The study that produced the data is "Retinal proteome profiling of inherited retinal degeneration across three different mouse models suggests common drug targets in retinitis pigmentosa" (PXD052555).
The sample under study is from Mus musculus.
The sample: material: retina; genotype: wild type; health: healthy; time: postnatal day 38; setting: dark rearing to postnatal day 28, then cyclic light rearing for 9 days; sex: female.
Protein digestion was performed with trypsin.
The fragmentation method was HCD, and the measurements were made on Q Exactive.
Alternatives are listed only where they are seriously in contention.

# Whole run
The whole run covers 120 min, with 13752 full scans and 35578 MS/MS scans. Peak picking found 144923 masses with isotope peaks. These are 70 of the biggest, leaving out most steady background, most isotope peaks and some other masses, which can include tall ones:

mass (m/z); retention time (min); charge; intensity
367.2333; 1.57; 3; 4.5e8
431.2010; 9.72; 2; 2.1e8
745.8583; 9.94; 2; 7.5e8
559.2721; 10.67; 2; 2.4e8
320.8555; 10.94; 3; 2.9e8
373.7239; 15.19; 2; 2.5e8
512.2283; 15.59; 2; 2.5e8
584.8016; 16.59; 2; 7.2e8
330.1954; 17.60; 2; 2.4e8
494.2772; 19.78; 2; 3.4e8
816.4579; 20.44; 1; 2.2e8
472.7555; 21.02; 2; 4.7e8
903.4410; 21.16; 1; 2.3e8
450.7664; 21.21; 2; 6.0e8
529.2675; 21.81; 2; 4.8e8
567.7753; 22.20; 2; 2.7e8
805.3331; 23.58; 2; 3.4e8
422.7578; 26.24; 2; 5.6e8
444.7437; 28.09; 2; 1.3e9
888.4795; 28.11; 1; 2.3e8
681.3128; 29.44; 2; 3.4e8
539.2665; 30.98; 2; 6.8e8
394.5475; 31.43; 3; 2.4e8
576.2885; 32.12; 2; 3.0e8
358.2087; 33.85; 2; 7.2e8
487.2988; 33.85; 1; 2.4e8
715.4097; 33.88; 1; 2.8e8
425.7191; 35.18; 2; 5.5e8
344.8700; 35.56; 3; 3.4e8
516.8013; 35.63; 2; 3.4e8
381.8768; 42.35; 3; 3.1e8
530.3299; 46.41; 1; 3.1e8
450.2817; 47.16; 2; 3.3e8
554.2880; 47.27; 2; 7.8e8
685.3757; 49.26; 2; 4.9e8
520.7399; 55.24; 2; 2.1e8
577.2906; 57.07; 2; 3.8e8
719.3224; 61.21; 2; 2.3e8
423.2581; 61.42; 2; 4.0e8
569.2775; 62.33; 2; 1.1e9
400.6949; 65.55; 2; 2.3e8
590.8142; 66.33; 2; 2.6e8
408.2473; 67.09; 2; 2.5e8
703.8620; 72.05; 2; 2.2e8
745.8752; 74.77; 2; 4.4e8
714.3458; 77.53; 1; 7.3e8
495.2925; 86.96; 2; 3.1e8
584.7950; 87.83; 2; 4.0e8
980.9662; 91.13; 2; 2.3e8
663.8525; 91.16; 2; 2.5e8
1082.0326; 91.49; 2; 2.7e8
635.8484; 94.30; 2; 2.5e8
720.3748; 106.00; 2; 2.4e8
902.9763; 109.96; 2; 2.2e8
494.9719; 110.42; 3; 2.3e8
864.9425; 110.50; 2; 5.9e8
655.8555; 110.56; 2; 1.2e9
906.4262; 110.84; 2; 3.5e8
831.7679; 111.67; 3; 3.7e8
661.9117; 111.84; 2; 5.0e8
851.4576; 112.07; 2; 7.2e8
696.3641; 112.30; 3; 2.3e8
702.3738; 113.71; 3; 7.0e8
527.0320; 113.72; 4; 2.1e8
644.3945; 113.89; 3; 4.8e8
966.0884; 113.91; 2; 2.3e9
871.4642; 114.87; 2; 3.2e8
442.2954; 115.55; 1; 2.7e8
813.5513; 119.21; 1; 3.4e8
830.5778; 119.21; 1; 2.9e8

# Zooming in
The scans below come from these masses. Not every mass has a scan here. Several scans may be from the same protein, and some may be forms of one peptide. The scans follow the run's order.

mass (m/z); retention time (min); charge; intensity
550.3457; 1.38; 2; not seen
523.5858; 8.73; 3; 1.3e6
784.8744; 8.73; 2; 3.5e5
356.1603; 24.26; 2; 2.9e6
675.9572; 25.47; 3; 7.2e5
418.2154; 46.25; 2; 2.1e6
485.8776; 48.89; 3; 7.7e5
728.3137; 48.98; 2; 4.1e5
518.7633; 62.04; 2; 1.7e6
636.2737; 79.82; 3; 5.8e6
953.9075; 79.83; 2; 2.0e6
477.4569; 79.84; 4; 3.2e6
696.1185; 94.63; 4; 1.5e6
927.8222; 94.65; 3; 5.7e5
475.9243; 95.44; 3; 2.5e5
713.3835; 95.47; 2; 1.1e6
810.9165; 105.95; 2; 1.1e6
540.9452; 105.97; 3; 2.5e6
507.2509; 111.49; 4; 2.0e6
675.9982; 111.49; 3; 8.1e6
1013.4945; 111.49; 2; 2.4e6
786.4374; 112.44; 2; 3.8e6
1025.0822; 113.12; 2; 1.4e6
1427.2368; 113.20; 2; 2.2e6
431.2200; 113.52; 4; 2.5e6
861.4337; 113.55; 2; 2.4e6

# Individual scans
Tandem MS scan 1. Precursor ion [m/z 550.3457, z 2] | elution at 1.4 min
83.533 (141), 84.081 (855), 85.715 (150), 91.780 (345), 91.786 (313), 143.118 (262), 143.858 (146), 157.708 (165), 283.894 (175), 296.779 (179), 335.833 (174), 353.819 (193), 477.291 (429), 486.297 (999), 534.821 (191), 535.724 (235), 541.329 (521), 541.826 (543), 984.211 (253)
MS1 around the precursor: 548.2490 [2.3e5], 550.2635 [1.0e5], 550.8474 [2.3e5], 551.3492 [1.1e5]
Peak labels:
541.33 b6
477.29 b10++
541.83 parent-NH3++
84.08 immonium K-NH3
First choice: ATAVVVNIGKK
ID confidence: 60%
Runners-up: none in contention
Source protein: Bifunctional phosphoribosylaminoimidazole carboxylase/phosphoribosylaminoimidazole succinocarboxamide synthetase (Paics, Q9DCL9), if the peptide is right

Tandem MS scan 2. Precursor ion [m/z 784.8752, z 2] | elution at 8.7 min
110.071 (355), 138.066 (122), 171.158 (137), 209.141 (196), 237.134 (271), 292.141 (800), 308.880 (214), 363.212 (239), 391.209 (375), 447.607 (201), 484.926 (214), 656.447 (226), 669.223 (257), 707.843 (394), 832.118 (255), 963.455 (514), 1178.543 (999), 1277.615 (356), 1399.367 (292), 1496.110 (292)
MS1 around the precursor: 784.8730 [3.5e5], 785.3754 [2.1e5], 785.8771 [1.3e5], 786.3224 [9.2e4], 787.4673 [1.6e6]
Peak labels:
963.46 y8
1178.54 y10
1277.62 y11
707.84 y12++
292.14 b3
391.21 b4
363.21 a4
209.14 internal-HV-CO
237.13 internal-HV
110.07 immonium H
First choice: PGHVSQTSTEQQNR
ID confidence: 90%
Runners-up: none in contention
Source protein: G-patch domain and KOW motifs-containing protein (Gpkow, Q56A08)

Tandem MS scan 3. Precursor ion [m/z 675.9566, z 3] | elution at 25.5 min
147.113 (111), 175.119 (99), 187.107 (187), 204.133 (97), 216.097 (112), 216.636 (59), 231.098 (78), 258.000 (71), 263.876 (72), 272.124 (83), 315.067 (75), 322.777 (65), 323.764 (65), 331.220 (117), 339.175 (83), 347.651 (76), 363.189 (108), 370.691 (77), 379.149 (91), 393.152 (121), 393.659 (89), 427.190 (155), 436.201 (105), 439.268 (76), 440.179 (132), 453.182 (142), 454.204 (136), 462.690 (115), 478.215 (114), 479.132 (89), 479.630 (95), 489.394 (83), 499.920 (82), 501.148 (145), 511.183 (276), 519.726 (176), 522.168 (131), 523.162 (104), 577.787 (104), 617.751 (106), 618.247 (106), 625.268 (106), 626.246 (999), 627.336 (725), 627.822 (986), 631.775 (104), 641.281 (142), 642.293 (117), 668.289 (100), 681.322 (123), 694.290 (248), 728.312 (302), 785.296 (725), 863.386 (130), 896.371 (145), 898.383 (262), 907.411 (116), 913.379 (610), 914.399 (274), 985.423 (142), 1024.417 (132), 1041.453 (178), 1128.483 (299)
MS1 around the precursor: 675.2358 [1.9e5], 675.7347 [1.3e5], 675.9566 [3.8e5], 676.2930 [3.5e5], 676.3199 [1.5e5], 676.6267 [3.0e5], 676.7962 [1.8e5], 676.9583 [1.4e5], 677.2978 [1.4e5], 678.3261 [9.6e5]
Peak labels:
147.11 y1
363.19 y3
478.22 y4
641.28 y5
728.31 y6
913.38 y8
1041.45 y9
1128.48 y10
454.20 b5
625.27 b8
785.30 b9
393.15 b9++
898.38 b10
985.42 b11
231.10 y4-NH3++
896.37 y8-NH3
1024.42 y9-NH3
436.20 b5-H2O
First choice: ATGHSGGGC[Carbamidomethyl]ISQGQSYDTDK
ID confidence: 99%
Runners-up: none in contention
Source protein: Ketosamine-3-kinase (Fn3krp, Q8K274)

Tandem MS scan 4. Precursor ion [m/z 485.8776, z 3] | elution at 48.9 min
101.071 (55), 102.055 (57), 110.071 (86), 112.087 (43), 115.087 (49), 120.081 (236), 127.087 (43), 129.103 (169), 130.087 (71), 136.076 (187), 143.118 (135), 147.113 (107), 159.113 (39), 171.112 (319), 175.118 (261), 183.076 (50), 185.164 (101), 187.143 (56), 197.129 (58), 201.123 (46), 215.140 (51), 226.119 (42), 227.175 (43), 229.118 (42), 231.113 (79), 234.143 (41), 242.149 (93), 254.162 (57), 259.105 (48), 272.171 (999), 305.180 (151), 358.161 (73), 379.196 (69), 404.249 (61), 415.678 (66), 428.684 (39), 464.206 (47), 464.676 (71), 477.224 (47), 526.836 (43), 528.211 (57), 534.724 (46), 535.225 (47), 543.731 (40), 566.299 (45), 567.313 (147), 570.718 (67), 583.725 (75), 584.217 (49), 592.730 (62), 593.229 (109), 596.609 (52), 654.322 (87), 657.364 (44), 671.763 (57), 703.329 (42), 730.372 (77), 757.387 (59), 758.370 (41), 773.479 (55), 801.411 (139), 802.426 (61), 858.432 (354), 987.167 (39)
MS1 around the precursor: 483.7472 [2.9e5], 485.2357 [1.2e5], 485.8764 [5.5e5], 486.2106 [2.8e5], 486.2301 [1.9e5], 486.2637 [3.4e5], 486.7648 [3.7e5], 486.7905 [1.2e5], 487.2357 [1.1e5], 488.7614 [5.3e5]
Peak labels:
175.12 y1
272.17 y2
528.21 y8++
671.76 y11++
215.14 b2
535.23 b9++
592.73 b10++
254.16 y2-H2O
197.13 b2-H2O
583.73 b10-H2O++
584.22 b10-NH3++
187.14 a2
112.09 immonium R-NH3
120.08 immonium F
First choice: LTADFRDDPDPR and a calcium ion in place of two protons (+37.947 Da), position not fixed by the fragments
ID confidence: 90%
Runners-up: none in contention
Source protein: Aspartate aminotransferase, cytoplasmic (Got1, P05201)

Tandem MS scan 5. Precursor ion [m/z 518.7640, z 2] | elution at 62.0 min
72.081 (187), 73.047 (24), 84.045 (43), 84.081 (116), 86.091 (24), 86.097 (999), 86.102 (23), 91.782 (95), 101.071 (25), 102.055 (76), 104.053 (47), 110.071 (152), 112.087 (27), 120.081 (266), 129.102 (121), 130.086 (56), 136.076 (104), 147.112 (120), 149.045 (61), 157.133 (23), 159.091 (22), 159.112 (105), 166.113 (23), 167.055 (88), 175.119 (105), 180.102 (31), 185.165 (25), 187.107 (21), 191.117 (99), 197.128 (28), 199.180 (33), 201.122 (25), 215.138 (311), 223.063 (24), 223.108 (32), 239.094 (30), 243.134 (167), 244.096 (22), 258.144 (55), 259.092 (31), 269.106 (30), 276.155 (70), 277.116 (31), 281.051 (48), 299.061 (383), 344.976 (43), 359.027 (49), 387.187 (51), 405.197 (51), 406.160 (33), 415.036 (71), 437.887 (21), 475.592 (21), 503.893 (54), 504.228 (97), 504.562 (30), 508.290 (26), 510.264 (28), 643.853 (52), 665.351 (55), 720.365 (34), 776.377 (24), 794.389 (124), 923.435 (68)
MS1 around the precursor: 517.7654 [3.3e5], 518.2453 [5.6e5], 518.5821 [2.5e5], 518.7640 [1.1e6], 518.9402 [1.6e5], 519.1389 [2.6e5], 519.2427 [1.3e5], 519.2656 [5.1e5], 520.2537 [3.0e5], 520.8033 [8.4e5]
Peak labels:
147.11 y1
276.16 y2
405.20 y3
665.35 y5
794.39 y6
923.44 y7
243.13 b2
129.10 y1-H2O
130.09 y1-NH3
258.14 y2-H2O
387.19 y3-H2O
776.38 y6-H2O
215.14 a2
259.09 internal-EE
277.12 internal-EF
406.16 internal-EEF
84.05 immonium E-H2O
84.08 immonium K-NH3
86.10 immonium L/I
102.06 immonium E
120.08 immonium F
First choice: IEEFLEEK
ID confidence: 99%
Runners-up: none in contention
Source protein: Chloride intracellular channel protein 6 (Clic6, Q8BHB9)

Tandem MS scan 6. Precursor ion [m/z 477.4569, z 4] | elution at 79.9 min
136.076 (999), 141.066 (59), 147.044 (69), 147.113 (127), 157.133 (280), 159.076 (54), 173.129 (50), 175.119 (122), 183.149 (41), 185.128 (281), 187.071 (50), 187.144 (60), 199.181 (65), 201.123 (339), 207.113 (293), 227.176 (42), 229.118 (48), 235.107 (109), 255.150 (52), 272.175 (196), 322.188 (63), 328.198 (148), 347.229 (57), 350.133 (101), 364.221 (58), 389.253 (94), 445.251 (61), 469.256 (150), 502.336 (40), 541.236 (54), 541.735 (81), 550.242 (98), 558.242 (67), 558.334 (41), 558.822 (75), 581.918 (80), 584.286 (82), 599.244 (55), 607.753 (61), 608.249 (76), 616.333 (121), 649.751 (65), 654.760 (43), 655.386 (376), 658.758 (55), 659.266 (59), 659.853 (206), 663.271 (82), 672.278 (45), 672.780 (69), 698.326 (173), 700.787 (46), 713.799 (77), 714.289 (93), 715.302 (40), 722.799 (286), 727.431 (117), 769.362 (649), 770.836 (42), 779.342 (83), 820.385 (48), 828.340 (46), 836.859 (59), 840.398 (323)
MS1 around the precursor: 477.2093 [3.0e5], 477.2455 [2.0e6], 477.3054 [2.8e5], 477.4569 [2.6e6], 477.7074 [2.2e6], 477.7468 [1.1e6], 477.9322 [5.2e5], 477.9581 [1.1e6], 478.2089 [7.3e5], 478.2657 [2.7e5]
Peak labels:
147.11 y1
347.23 y3
820.39 y7
607.75 y10++
672.28 y11++
722.80 y12++
779.34 y13++
836.86 y14++
235.11 b2
350.13 b3
599.24 y10-NH3++
663.27 y11-H2O++
713.80 y12-H2O++
714.29 y12-NH3++
828.34 y14-NH3++
207.11 a2
136.08 immonium Y
608.25 y10++ 13C
672.78 y11++ 13C
First choice: YADLTEDQLPSC[Carbamidomethyl]ESLK with a calcium ion in place of two protons (+37.947 Da); the site is not settled
ID confidence: 90%
Runners-up: none in contention
Source protein: Phosphoglycerate mutase 1 (Pgam1, Q9DBJ1)

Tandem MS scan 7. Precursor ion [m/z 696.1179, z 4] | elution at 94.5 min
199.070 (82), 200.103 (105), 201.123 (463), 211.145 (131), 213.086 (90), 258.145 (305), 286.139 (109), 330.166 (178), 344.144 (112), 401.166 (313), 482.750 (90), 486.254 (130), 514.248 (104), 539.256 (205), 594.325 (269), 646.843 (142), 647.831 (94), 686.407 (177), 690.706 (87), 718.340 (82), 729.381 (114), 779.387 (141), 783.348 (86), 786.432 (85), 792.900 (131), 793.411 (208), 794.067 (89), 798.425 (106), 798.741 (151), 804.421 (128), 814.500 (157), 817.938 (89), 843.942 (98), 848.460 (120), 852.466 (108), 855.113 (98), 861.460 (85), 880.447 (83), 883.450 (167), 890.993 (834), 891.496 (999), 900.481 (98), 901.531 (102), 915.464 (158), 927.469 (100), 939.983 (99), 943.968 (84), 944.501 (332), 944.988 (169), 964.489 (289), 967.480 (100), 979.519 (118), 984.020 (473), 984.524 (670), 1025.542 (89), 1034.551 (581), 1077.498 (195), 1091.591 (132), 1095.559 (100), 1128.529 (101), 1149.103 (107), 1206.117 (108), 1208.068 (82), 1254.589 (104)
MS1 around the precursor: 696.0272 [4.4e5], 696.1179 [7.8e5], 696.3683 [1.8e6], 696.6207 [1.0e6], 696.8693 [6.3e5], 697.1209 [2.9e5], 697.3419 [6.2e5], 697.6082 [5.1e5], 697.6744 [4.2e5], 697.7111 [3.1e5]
Peak labels:
686.41 y6
814.50 y7
729.38 y12++
890.99 y15++
594.33 y15+++
984.02 y17++
1034.55 y18++
1206.12 y21++
804.42 y21+++
201.12 b2
258.15 b3
486.25 b5
1025.54 y18-H2O++
286.14 internal-GID
330.17 internal-DLT
344.14 internal-IDD
401.17 internal-GIDD
891.50 y15++ 13C
984.52 y17++ 13C
First choice: TVGIDDLTGEPLIQREDDKPETVIK
ID confidence: 90%
Runners-up: none in contention
Source protein: GTP:AMP phosphotransferase AK3, mitochondrial (Ak3, Q9WTP7)

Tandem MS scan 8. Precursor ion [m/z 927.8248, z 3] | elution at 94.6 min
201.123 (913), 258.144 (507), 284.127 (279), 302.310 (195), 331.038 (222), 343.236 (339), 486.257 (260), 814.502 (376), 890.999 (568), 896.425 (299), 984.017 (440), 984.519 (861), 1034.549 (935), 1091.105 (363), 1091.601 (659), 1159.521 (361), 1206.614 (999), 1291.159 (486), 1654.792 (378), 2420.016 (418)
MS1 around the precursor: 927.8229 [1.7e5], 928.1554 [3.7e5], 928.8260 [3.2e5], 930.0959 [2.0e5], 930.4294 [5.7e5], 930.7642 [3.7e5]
Same neutral mass as scan 7, at another charge and at about the same time. Shared peaks include scan 7's b2, b3, b5, y7, y15++, y17++ and y18++.
Peak labels:
814.50 y7
891.00 y15++
984.02 y17++
1034.55 y18++
1091.11 y19++
1291.16 y23++
201.12 b2
258.14 b3
486.26 b5
984.52 y17++ 13C
1091.60 y19++ 13C
First choice: TVGIDDLTGEPLIQREDDKPETVIK
ID confidence: 90%
Runners-up: none in contention
Source protein: GTP:AMP phosphotransferase AK3, mitochondrial (Ak3, Q9WTP7)

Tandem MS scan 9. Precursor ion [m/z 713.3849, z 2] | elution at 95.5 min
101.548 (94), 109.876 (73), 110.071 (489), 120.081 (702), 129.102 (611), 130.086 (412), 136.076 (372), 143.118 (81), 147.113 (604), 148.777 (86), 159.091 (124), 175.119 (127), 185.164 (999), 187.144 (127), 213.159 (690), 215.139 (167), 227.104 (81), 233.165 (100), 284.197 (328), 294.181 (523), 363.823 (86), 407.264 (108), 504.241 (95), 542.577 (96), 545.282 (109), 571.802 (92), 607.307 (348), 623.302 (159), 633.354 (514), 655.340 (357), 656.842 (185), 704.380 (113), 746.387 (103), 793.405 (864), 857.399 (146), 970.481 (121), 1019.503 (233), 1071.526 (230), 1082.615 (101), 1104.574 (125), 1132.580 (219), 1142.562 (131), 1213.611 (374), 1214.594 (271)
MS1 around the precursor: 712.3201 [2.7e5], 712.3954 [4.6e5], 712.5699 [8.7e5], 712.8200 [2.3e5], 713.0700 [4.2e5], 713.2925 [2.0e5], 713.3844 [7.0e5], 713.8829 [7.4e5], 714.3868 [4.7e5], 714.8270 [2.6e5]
Peak labels:
147.11 y1
294.18 y2
407.26 y3
633.35 y5
857.40 y7
970.48 y8
1071.53 y9
1142.56 y10
1213.61 y11
607.31 y11++
656.84 y12++
213.16 b2
284.20 b3
793.41 b8
1019.50 b10
1132.58 b11
129.10 y1-H2O
130.09 y1-NH3
185.16 a2
704.38 parent-H2O++
187.14 internal-TL-CO
215.14 internal-TL
227.10 internal-PE
120.08 immonium F
First choice: IVAATLSDPELFK with a sodium ion in place of a proton (+21.982 Da) (unlocalised)
ID confidence: 90%
Runners-up: none in contention
Source protein: Aspartate aminotransferase, cytoplasmic (Got1, P05201)

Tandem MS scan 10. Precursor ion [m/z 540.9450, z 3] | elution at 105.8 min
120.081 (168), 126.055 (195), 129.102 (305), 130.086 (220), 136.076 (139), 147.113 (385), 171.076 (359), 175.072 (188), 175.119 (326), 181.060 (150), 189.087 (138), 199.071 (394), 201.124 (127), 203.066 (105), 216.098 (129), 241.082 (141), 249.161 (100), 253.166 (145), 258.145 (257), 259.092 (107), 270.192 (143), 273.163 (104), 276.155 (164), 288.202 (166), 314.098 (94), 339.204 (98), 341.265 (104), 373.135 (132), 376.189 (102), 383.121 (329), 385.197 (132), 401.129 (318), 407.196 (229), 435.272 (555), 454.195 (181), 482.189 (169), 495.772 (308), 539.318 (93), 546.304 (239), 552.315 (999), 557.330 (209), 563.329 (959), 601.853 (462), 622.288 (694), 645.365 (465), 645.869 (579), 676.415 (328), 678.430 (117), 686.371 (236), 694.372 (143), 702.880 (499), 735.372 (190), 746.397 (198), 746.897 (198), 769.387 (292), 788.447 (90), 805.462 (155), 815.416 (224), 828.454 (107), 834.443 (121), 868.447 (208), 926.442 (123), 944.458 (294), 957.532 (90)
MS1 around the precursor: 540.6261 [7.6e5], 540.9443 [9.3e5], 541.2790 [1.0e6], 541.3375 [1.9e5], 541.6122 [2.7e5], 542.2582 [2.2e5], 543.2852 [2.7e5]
Peak labels:
147.11 y1
276.16 y2
407.20 y3
622.29 y5
735.37 y6
834.44 y7
495.77 y8++
552.32 y9++
601.85 y10++
645.37 y11++
702.88 y12++
746.40 y13++
129.10 y1-H2O
130.09 y1-NH3
258.15 y2-H2O
694.37 y12-NH3++
199.07 b2-H2O
314.10 b3-H2O
401.13 b4-H2O
769.39 b7-H2O
385.20 b7-H2O++
868.45 b8-H2O
189.09 a2
175.07 internal-SD-CO
201.12 internal-LS
203.07 internal-SD
216.10 internal-SQ
270.19 internal-LR
645.87 y11++ 13C
746.90 y13++ 13C
First choice: ESDSVLRVLSQMEK
ID confidence: 99%
Runners-up: none in contention
Source protein: Aspartate aminotransferase, cytoplasmic (Got1, P05201)
Looks chimeric with: KVESLEEEIQFLR (3+, m/z 540.63): y1 175.12, y2 288.20, y3 435.27, b5 557.33, y4 563.33, y5 676.42, b6 686.37, y6 805.46, b7 815.42, b8 944.46

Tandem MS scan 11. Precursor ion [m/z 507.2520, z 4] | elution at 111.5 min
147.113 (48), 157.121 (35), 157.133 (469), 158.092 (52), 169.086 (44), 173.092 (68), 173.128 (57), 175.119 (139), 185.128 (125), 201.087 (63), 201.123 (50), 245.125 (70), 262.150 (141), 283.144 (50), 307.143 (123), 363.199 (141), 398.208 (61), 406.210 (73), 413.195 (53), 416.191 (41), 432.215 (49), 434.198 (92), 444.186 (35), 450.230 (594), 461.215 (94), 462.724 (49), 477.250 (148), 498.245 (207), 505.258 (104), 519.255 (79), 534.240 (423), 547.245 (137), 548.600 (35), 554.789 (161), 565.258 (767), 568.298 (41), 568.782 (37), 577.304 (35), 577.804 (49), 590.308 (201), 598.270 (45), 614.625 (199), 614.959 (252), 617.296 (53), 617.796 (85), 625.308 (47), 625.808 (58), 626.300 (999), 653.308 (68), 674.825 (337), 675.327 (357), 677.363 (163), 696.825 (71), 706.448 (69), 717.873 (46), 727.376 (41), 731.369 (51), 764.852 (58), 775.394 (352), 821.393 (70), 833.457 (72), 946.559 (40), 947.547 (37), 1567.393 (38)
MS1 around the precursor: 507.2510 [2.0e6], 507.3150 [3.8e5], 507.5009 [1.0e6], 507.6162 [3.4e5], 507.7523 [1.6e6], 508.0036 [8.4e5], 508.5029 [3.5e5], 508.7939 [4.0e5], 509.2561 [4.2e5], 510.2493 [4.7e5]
Peak labels:
175.12 y1
262.15 y2
363.20 y3
450.23 y4
565.26 y5
775.39 y7
598.27 y11++
764.85 y14++
821.39 y15++
185.13 b2
158.09 y1-NH3
245.13 y2-NH3
432.22 y4-H2O
547.25 y5-H2O
157.13 a2
First choice: AIAELGIYPAVDPLDSTSR with a potassium ion in place of a proton (+37.956 Da) (unlocalised)
ID confidence: 90%
Runners-up: none in contention
Source protein: ATP synthase F(1) complex catalytic subunit beta, mitochondrial (Atp5f1b, P56480)

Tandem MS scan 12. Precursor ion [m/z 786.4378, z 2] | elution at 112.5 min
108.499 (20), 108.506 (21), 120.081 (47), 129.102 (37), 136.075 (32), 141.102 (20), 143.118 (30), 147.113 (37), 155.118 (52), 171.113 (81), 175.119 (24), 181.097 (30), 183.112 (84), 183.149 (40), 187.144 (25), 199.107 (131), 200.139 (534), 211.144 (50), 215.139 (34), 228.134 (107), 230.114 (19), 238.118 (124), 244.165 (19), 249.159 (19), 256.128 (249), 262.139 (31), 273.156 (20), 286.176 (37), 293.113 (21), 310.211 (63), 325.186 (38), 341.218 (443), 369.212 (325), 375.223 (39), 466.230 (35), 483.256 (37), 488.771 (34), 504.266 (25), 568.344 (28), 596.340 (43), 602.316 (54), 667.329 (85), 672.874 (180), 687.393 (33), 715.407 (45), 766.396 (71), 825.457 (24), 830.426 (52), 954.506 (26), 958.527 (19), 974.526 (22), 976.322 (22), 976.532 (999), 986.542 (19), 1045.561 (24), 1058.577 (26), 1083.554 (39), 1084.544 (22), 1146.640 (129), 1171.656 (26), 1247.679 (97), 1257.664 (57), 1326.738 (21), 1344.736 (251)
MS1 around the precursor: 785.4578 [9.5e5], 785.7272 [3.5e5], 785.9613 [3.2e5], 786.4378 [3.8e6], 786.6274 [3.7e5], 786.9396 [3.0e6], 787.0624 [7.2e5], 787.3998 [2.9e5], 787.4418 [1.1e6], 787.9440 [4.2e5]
Peak labels:
147.11 y1
262.14 y2
375.22 y3
504.27 y4
667.33 y5
766.40 y6
976.53 y8
488.77 y8++
1146.64 y10
1247.68 y11
1344.74 y12
672.87 y12++
228.13 b2
325.19 b3
483.26 b5
596.34 b6
129.10 y1-H2O
958.53 y8-H2O
1326.74 y12-H2O
466.23 b5-NH3
200.14 a2
568.34 a6
143.12 internal-GI-CO
171.11 internal-GI
181.10 internal-PT-H2O
183.15 internal-LP-CO
199.11 internal-PT
211.14 internal-LP
238.12 internal-PTG-H2O
256.13 internal-PTG
293.11 internal-YE
310.21 internal-PIV
369.21 internal-LPTG
602.32 internal-PIVYE
136.08 immonium Y
First choice: NLPTGIPIVYELDK
ID confidence: 99%
Runners-up: none in contention
Source protein: Phosphoglycerate mutase 1 (Pgam1, Q9DBJ1)

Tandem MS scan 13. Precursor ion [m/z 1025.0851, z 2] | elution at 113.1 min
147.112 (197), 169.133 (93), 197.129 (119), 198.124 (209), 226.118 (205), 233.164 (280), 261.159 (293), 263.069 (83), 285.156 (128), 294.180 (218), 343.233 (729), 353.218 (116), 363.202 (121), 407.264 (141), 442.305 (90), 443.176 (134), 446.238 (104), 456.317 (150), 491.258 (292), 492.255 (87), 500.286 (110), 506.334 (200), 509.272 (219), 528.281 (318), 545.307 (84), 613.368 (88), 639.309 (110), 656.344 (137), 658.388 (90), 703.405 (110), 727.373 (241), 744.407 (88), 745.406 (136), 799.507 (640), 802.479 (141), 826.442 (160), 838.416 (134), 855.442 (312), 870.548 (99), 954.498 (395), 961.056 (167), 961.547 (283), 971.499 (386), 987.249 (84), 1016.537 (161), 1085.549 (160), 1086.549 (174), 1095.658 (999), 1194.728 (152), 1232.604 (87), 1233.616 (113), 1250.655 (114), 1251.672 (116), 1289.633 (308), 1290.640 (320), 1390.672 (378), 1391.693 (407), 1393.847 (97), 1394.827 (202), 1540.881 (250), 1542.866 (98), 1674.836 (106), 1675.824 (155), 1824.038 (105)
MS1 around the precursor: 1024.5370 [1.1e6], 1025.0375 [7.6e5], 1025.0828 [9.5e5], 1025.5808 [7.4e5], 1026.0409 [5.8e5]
Peak labels:
147.11 y1
294.18 y2
506.33 y4
799.51 y7
870.55 y8
1095.66 y10
1194.73 y11
1393.85 y13
1540.88 y14
1824.04 y17
961.06 y18++
226.12 b2
509.27 b5
656.34 b6
727.37 b7
855.44 b8
954.50 b9
1250.66 b12
491.26 b5-H2O
838.42 b8-NH3
1233.62 b12-NH3
198.12 a2
169.13 internal-VP-CO
197.13 internal-VP
407.26 internal-PPVL
446.24 internal-VFAQ
528.28 internal-PPSVF
First choice: [Carbamidomethyl]-APPSVFAQVPQAPPVLVFK
ID confidence: 80%
Runners-up: none in contention
Source protein: Aspartate aminotransferase, cytoplasmic (Got1, P05201), if the peptide is right

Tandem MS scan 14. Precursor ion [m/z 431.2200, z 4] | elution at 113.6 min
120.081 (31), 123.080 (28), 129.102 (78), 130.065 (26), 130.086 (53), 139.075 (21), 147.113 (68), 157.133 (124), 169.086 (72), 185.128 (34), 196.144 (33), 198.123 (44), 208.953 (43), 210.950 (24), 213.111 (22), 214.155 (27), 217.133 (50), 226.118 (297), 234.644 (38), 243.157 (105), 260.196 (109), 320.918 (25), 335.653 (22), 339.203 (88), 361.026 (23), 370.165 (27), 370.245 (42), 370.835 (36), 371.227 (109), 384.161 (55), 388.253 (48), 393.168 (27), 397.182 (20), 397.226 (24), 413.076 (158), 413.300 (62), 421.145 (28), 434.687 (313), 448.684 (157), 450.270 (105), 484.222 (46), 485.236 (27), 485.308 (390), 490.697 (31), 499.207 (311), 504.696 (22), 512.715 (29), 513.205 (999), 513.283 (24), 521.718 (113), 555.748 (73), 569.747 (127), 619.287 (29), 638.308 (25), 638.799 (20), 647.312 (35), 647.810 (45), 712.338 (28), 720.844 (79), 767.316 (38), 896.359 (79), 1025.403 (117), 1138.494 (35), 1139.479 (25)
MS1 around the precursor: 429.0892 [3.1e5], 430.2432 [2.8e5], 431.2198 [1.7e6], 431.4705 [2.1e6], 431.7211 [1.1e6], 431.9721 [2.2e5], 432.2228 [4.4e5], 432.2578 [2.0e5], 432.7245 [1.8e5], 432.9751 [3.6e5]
Peak labels:
147.11 y1
260.20 y2
388.25 y3
485.31 y4
243.16 y4++
647.31 y10++
720.84 y11++
185.13 b2
896.36 b7
1025.40 b8
1138.49 b9
129.10 y1-H2O
130.09 y1-NH3
370.25 y3-H2O
371.23 y3-NH3
234.64 y4-NH3++
638.31 y10-H2O++
638.80 y10-NH3++
712.34 b6-NH3
157.13 a2
339.20 internal-PQI
120.08 immonium F
647.81 y10++ 13C
First choice: ALPFWNEEIVPQIK with a calcium ion in place of two protons (+37.947 Da) (unlocalised)
ID confidence: 90%
Runners-up: none in contention
Source protein: Phosphoglycerate mutase 1 (Pgam1, Q9DBJ1)

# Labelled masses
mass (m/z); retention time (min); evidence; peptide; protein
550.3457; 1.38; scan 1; ATAVVVNIGKK (uncertain); Paics, if the peptide is right
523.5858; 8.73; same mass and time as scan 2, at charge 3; PGHVSQTSTEQQNR; Gpkow
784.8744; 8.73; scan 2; PGHVSQTSTEQQNR; Gpkow
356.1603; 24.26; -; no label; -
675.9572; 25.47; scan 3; ATGHSGGGC[Carbamidomethyl]ISQGQSYDTDK; Fn3krp
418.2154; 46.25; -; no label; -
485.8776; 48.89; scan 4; LTADFRDDPDPR with a calcium ion in place of two protons (+37.947 Da) (unlocalised); Got1
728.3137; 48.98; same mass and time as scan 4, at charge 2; LTADFRDDPDPR, carrying a calcium ion in place of two protons (+37.947 Da) at an undetermined site; Got1
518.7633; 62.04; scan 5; IEEFLEEK; Clic6
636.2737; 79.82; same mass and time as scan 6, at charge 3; YADLTEDQLPSC[Carbamidomethyl]ESLK plus a calcium ion in place of two protons (+37.947 Da), site not determined; Pgam1
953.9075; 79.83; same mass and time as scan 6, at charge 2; YADLTEDQLPSC[Carbamidomethyl]ESLK with a calcium ion in place of two protons (+37.947 Da); the site is not settled; Pgam1
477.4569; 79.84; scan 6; YADLTEDQLPSC[Carbamidomethyl]ESLK with a calcium ion in place of two protons (+37.947 Da) (unlocalised); Pgam1
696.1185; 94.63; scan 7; TVGIDDLTGEPLIQREDDKPETVIK; Ak3
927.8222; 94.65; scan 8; TVGIDDLTGEPLIQREDDKPETVIK; Ak3
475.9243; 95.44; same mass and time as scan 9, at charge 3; IVAATLSDPELFK, carrying a sodium ion in place of a proton (+21.982 Da) at an undetermined site; Got1
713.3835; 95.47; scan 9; IVAATLSDPELFK + a sodium ion in place of a proton (+21.982 Da) (site open); Got1
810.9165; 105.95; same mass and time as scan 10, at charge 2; ESDSVLRVLSQMEK; Got1
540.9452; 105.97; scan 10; ESDSVLRVLSQMEK; Got1
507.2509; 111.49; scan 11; AIAELGIYPAVDPLDSTSR with a potassium ion in place of a proton (+37.956 Da); the site is not settled; Atp5f1b
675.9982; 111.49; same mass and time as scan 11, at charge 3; AIAELGIYPAVDPLDSTSR, carrying a potassium ion in place of a proton (+37.956 Da) at an undetermined site; Atp5f1b
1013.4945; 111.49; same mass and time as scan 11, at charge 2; AIAELGIYPAVDPLDSTSR, carrying a potassium ion in place of a proton (+37.956 Da) at an undetermined site; Atp5f1b
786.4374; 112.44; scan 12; NLPTGIPIVYELDK; Pgam1
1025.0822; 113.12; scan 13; [Carbamidomethyl]-APPSVFAQVPQAPPVLVFK (uncertain); Got1, if the peptide is right
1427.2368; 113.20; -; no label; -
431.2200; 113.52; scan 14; ALPFWNEEIVPQIK, carrying a calcium ion in place of two protons (+37.947 Da) at an undetermined site; Pgam1
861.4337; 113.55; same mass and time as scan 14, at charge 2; ALPFWNEEIVPQIK plus a calcium ion in place of two protons (+37.947 Da), site not determined; Pgam1

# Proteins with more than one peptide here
- Scans 4, 9 and 10: 3 peptides of Aspartate aminotransferase, cytoplasmic (Got1, P05201). These scans cover residues 21-32, 277-290 and 306-318 of its 413 residues. Scan 13 may belong here too.
- Scans 6, 12 and 14: 3 peptides of Phosphoglycerate mutase 1 (Pgam1, Q9DBJ1). These scans cover residues 142-157, 163-176 and 209-222 of its 254 residues.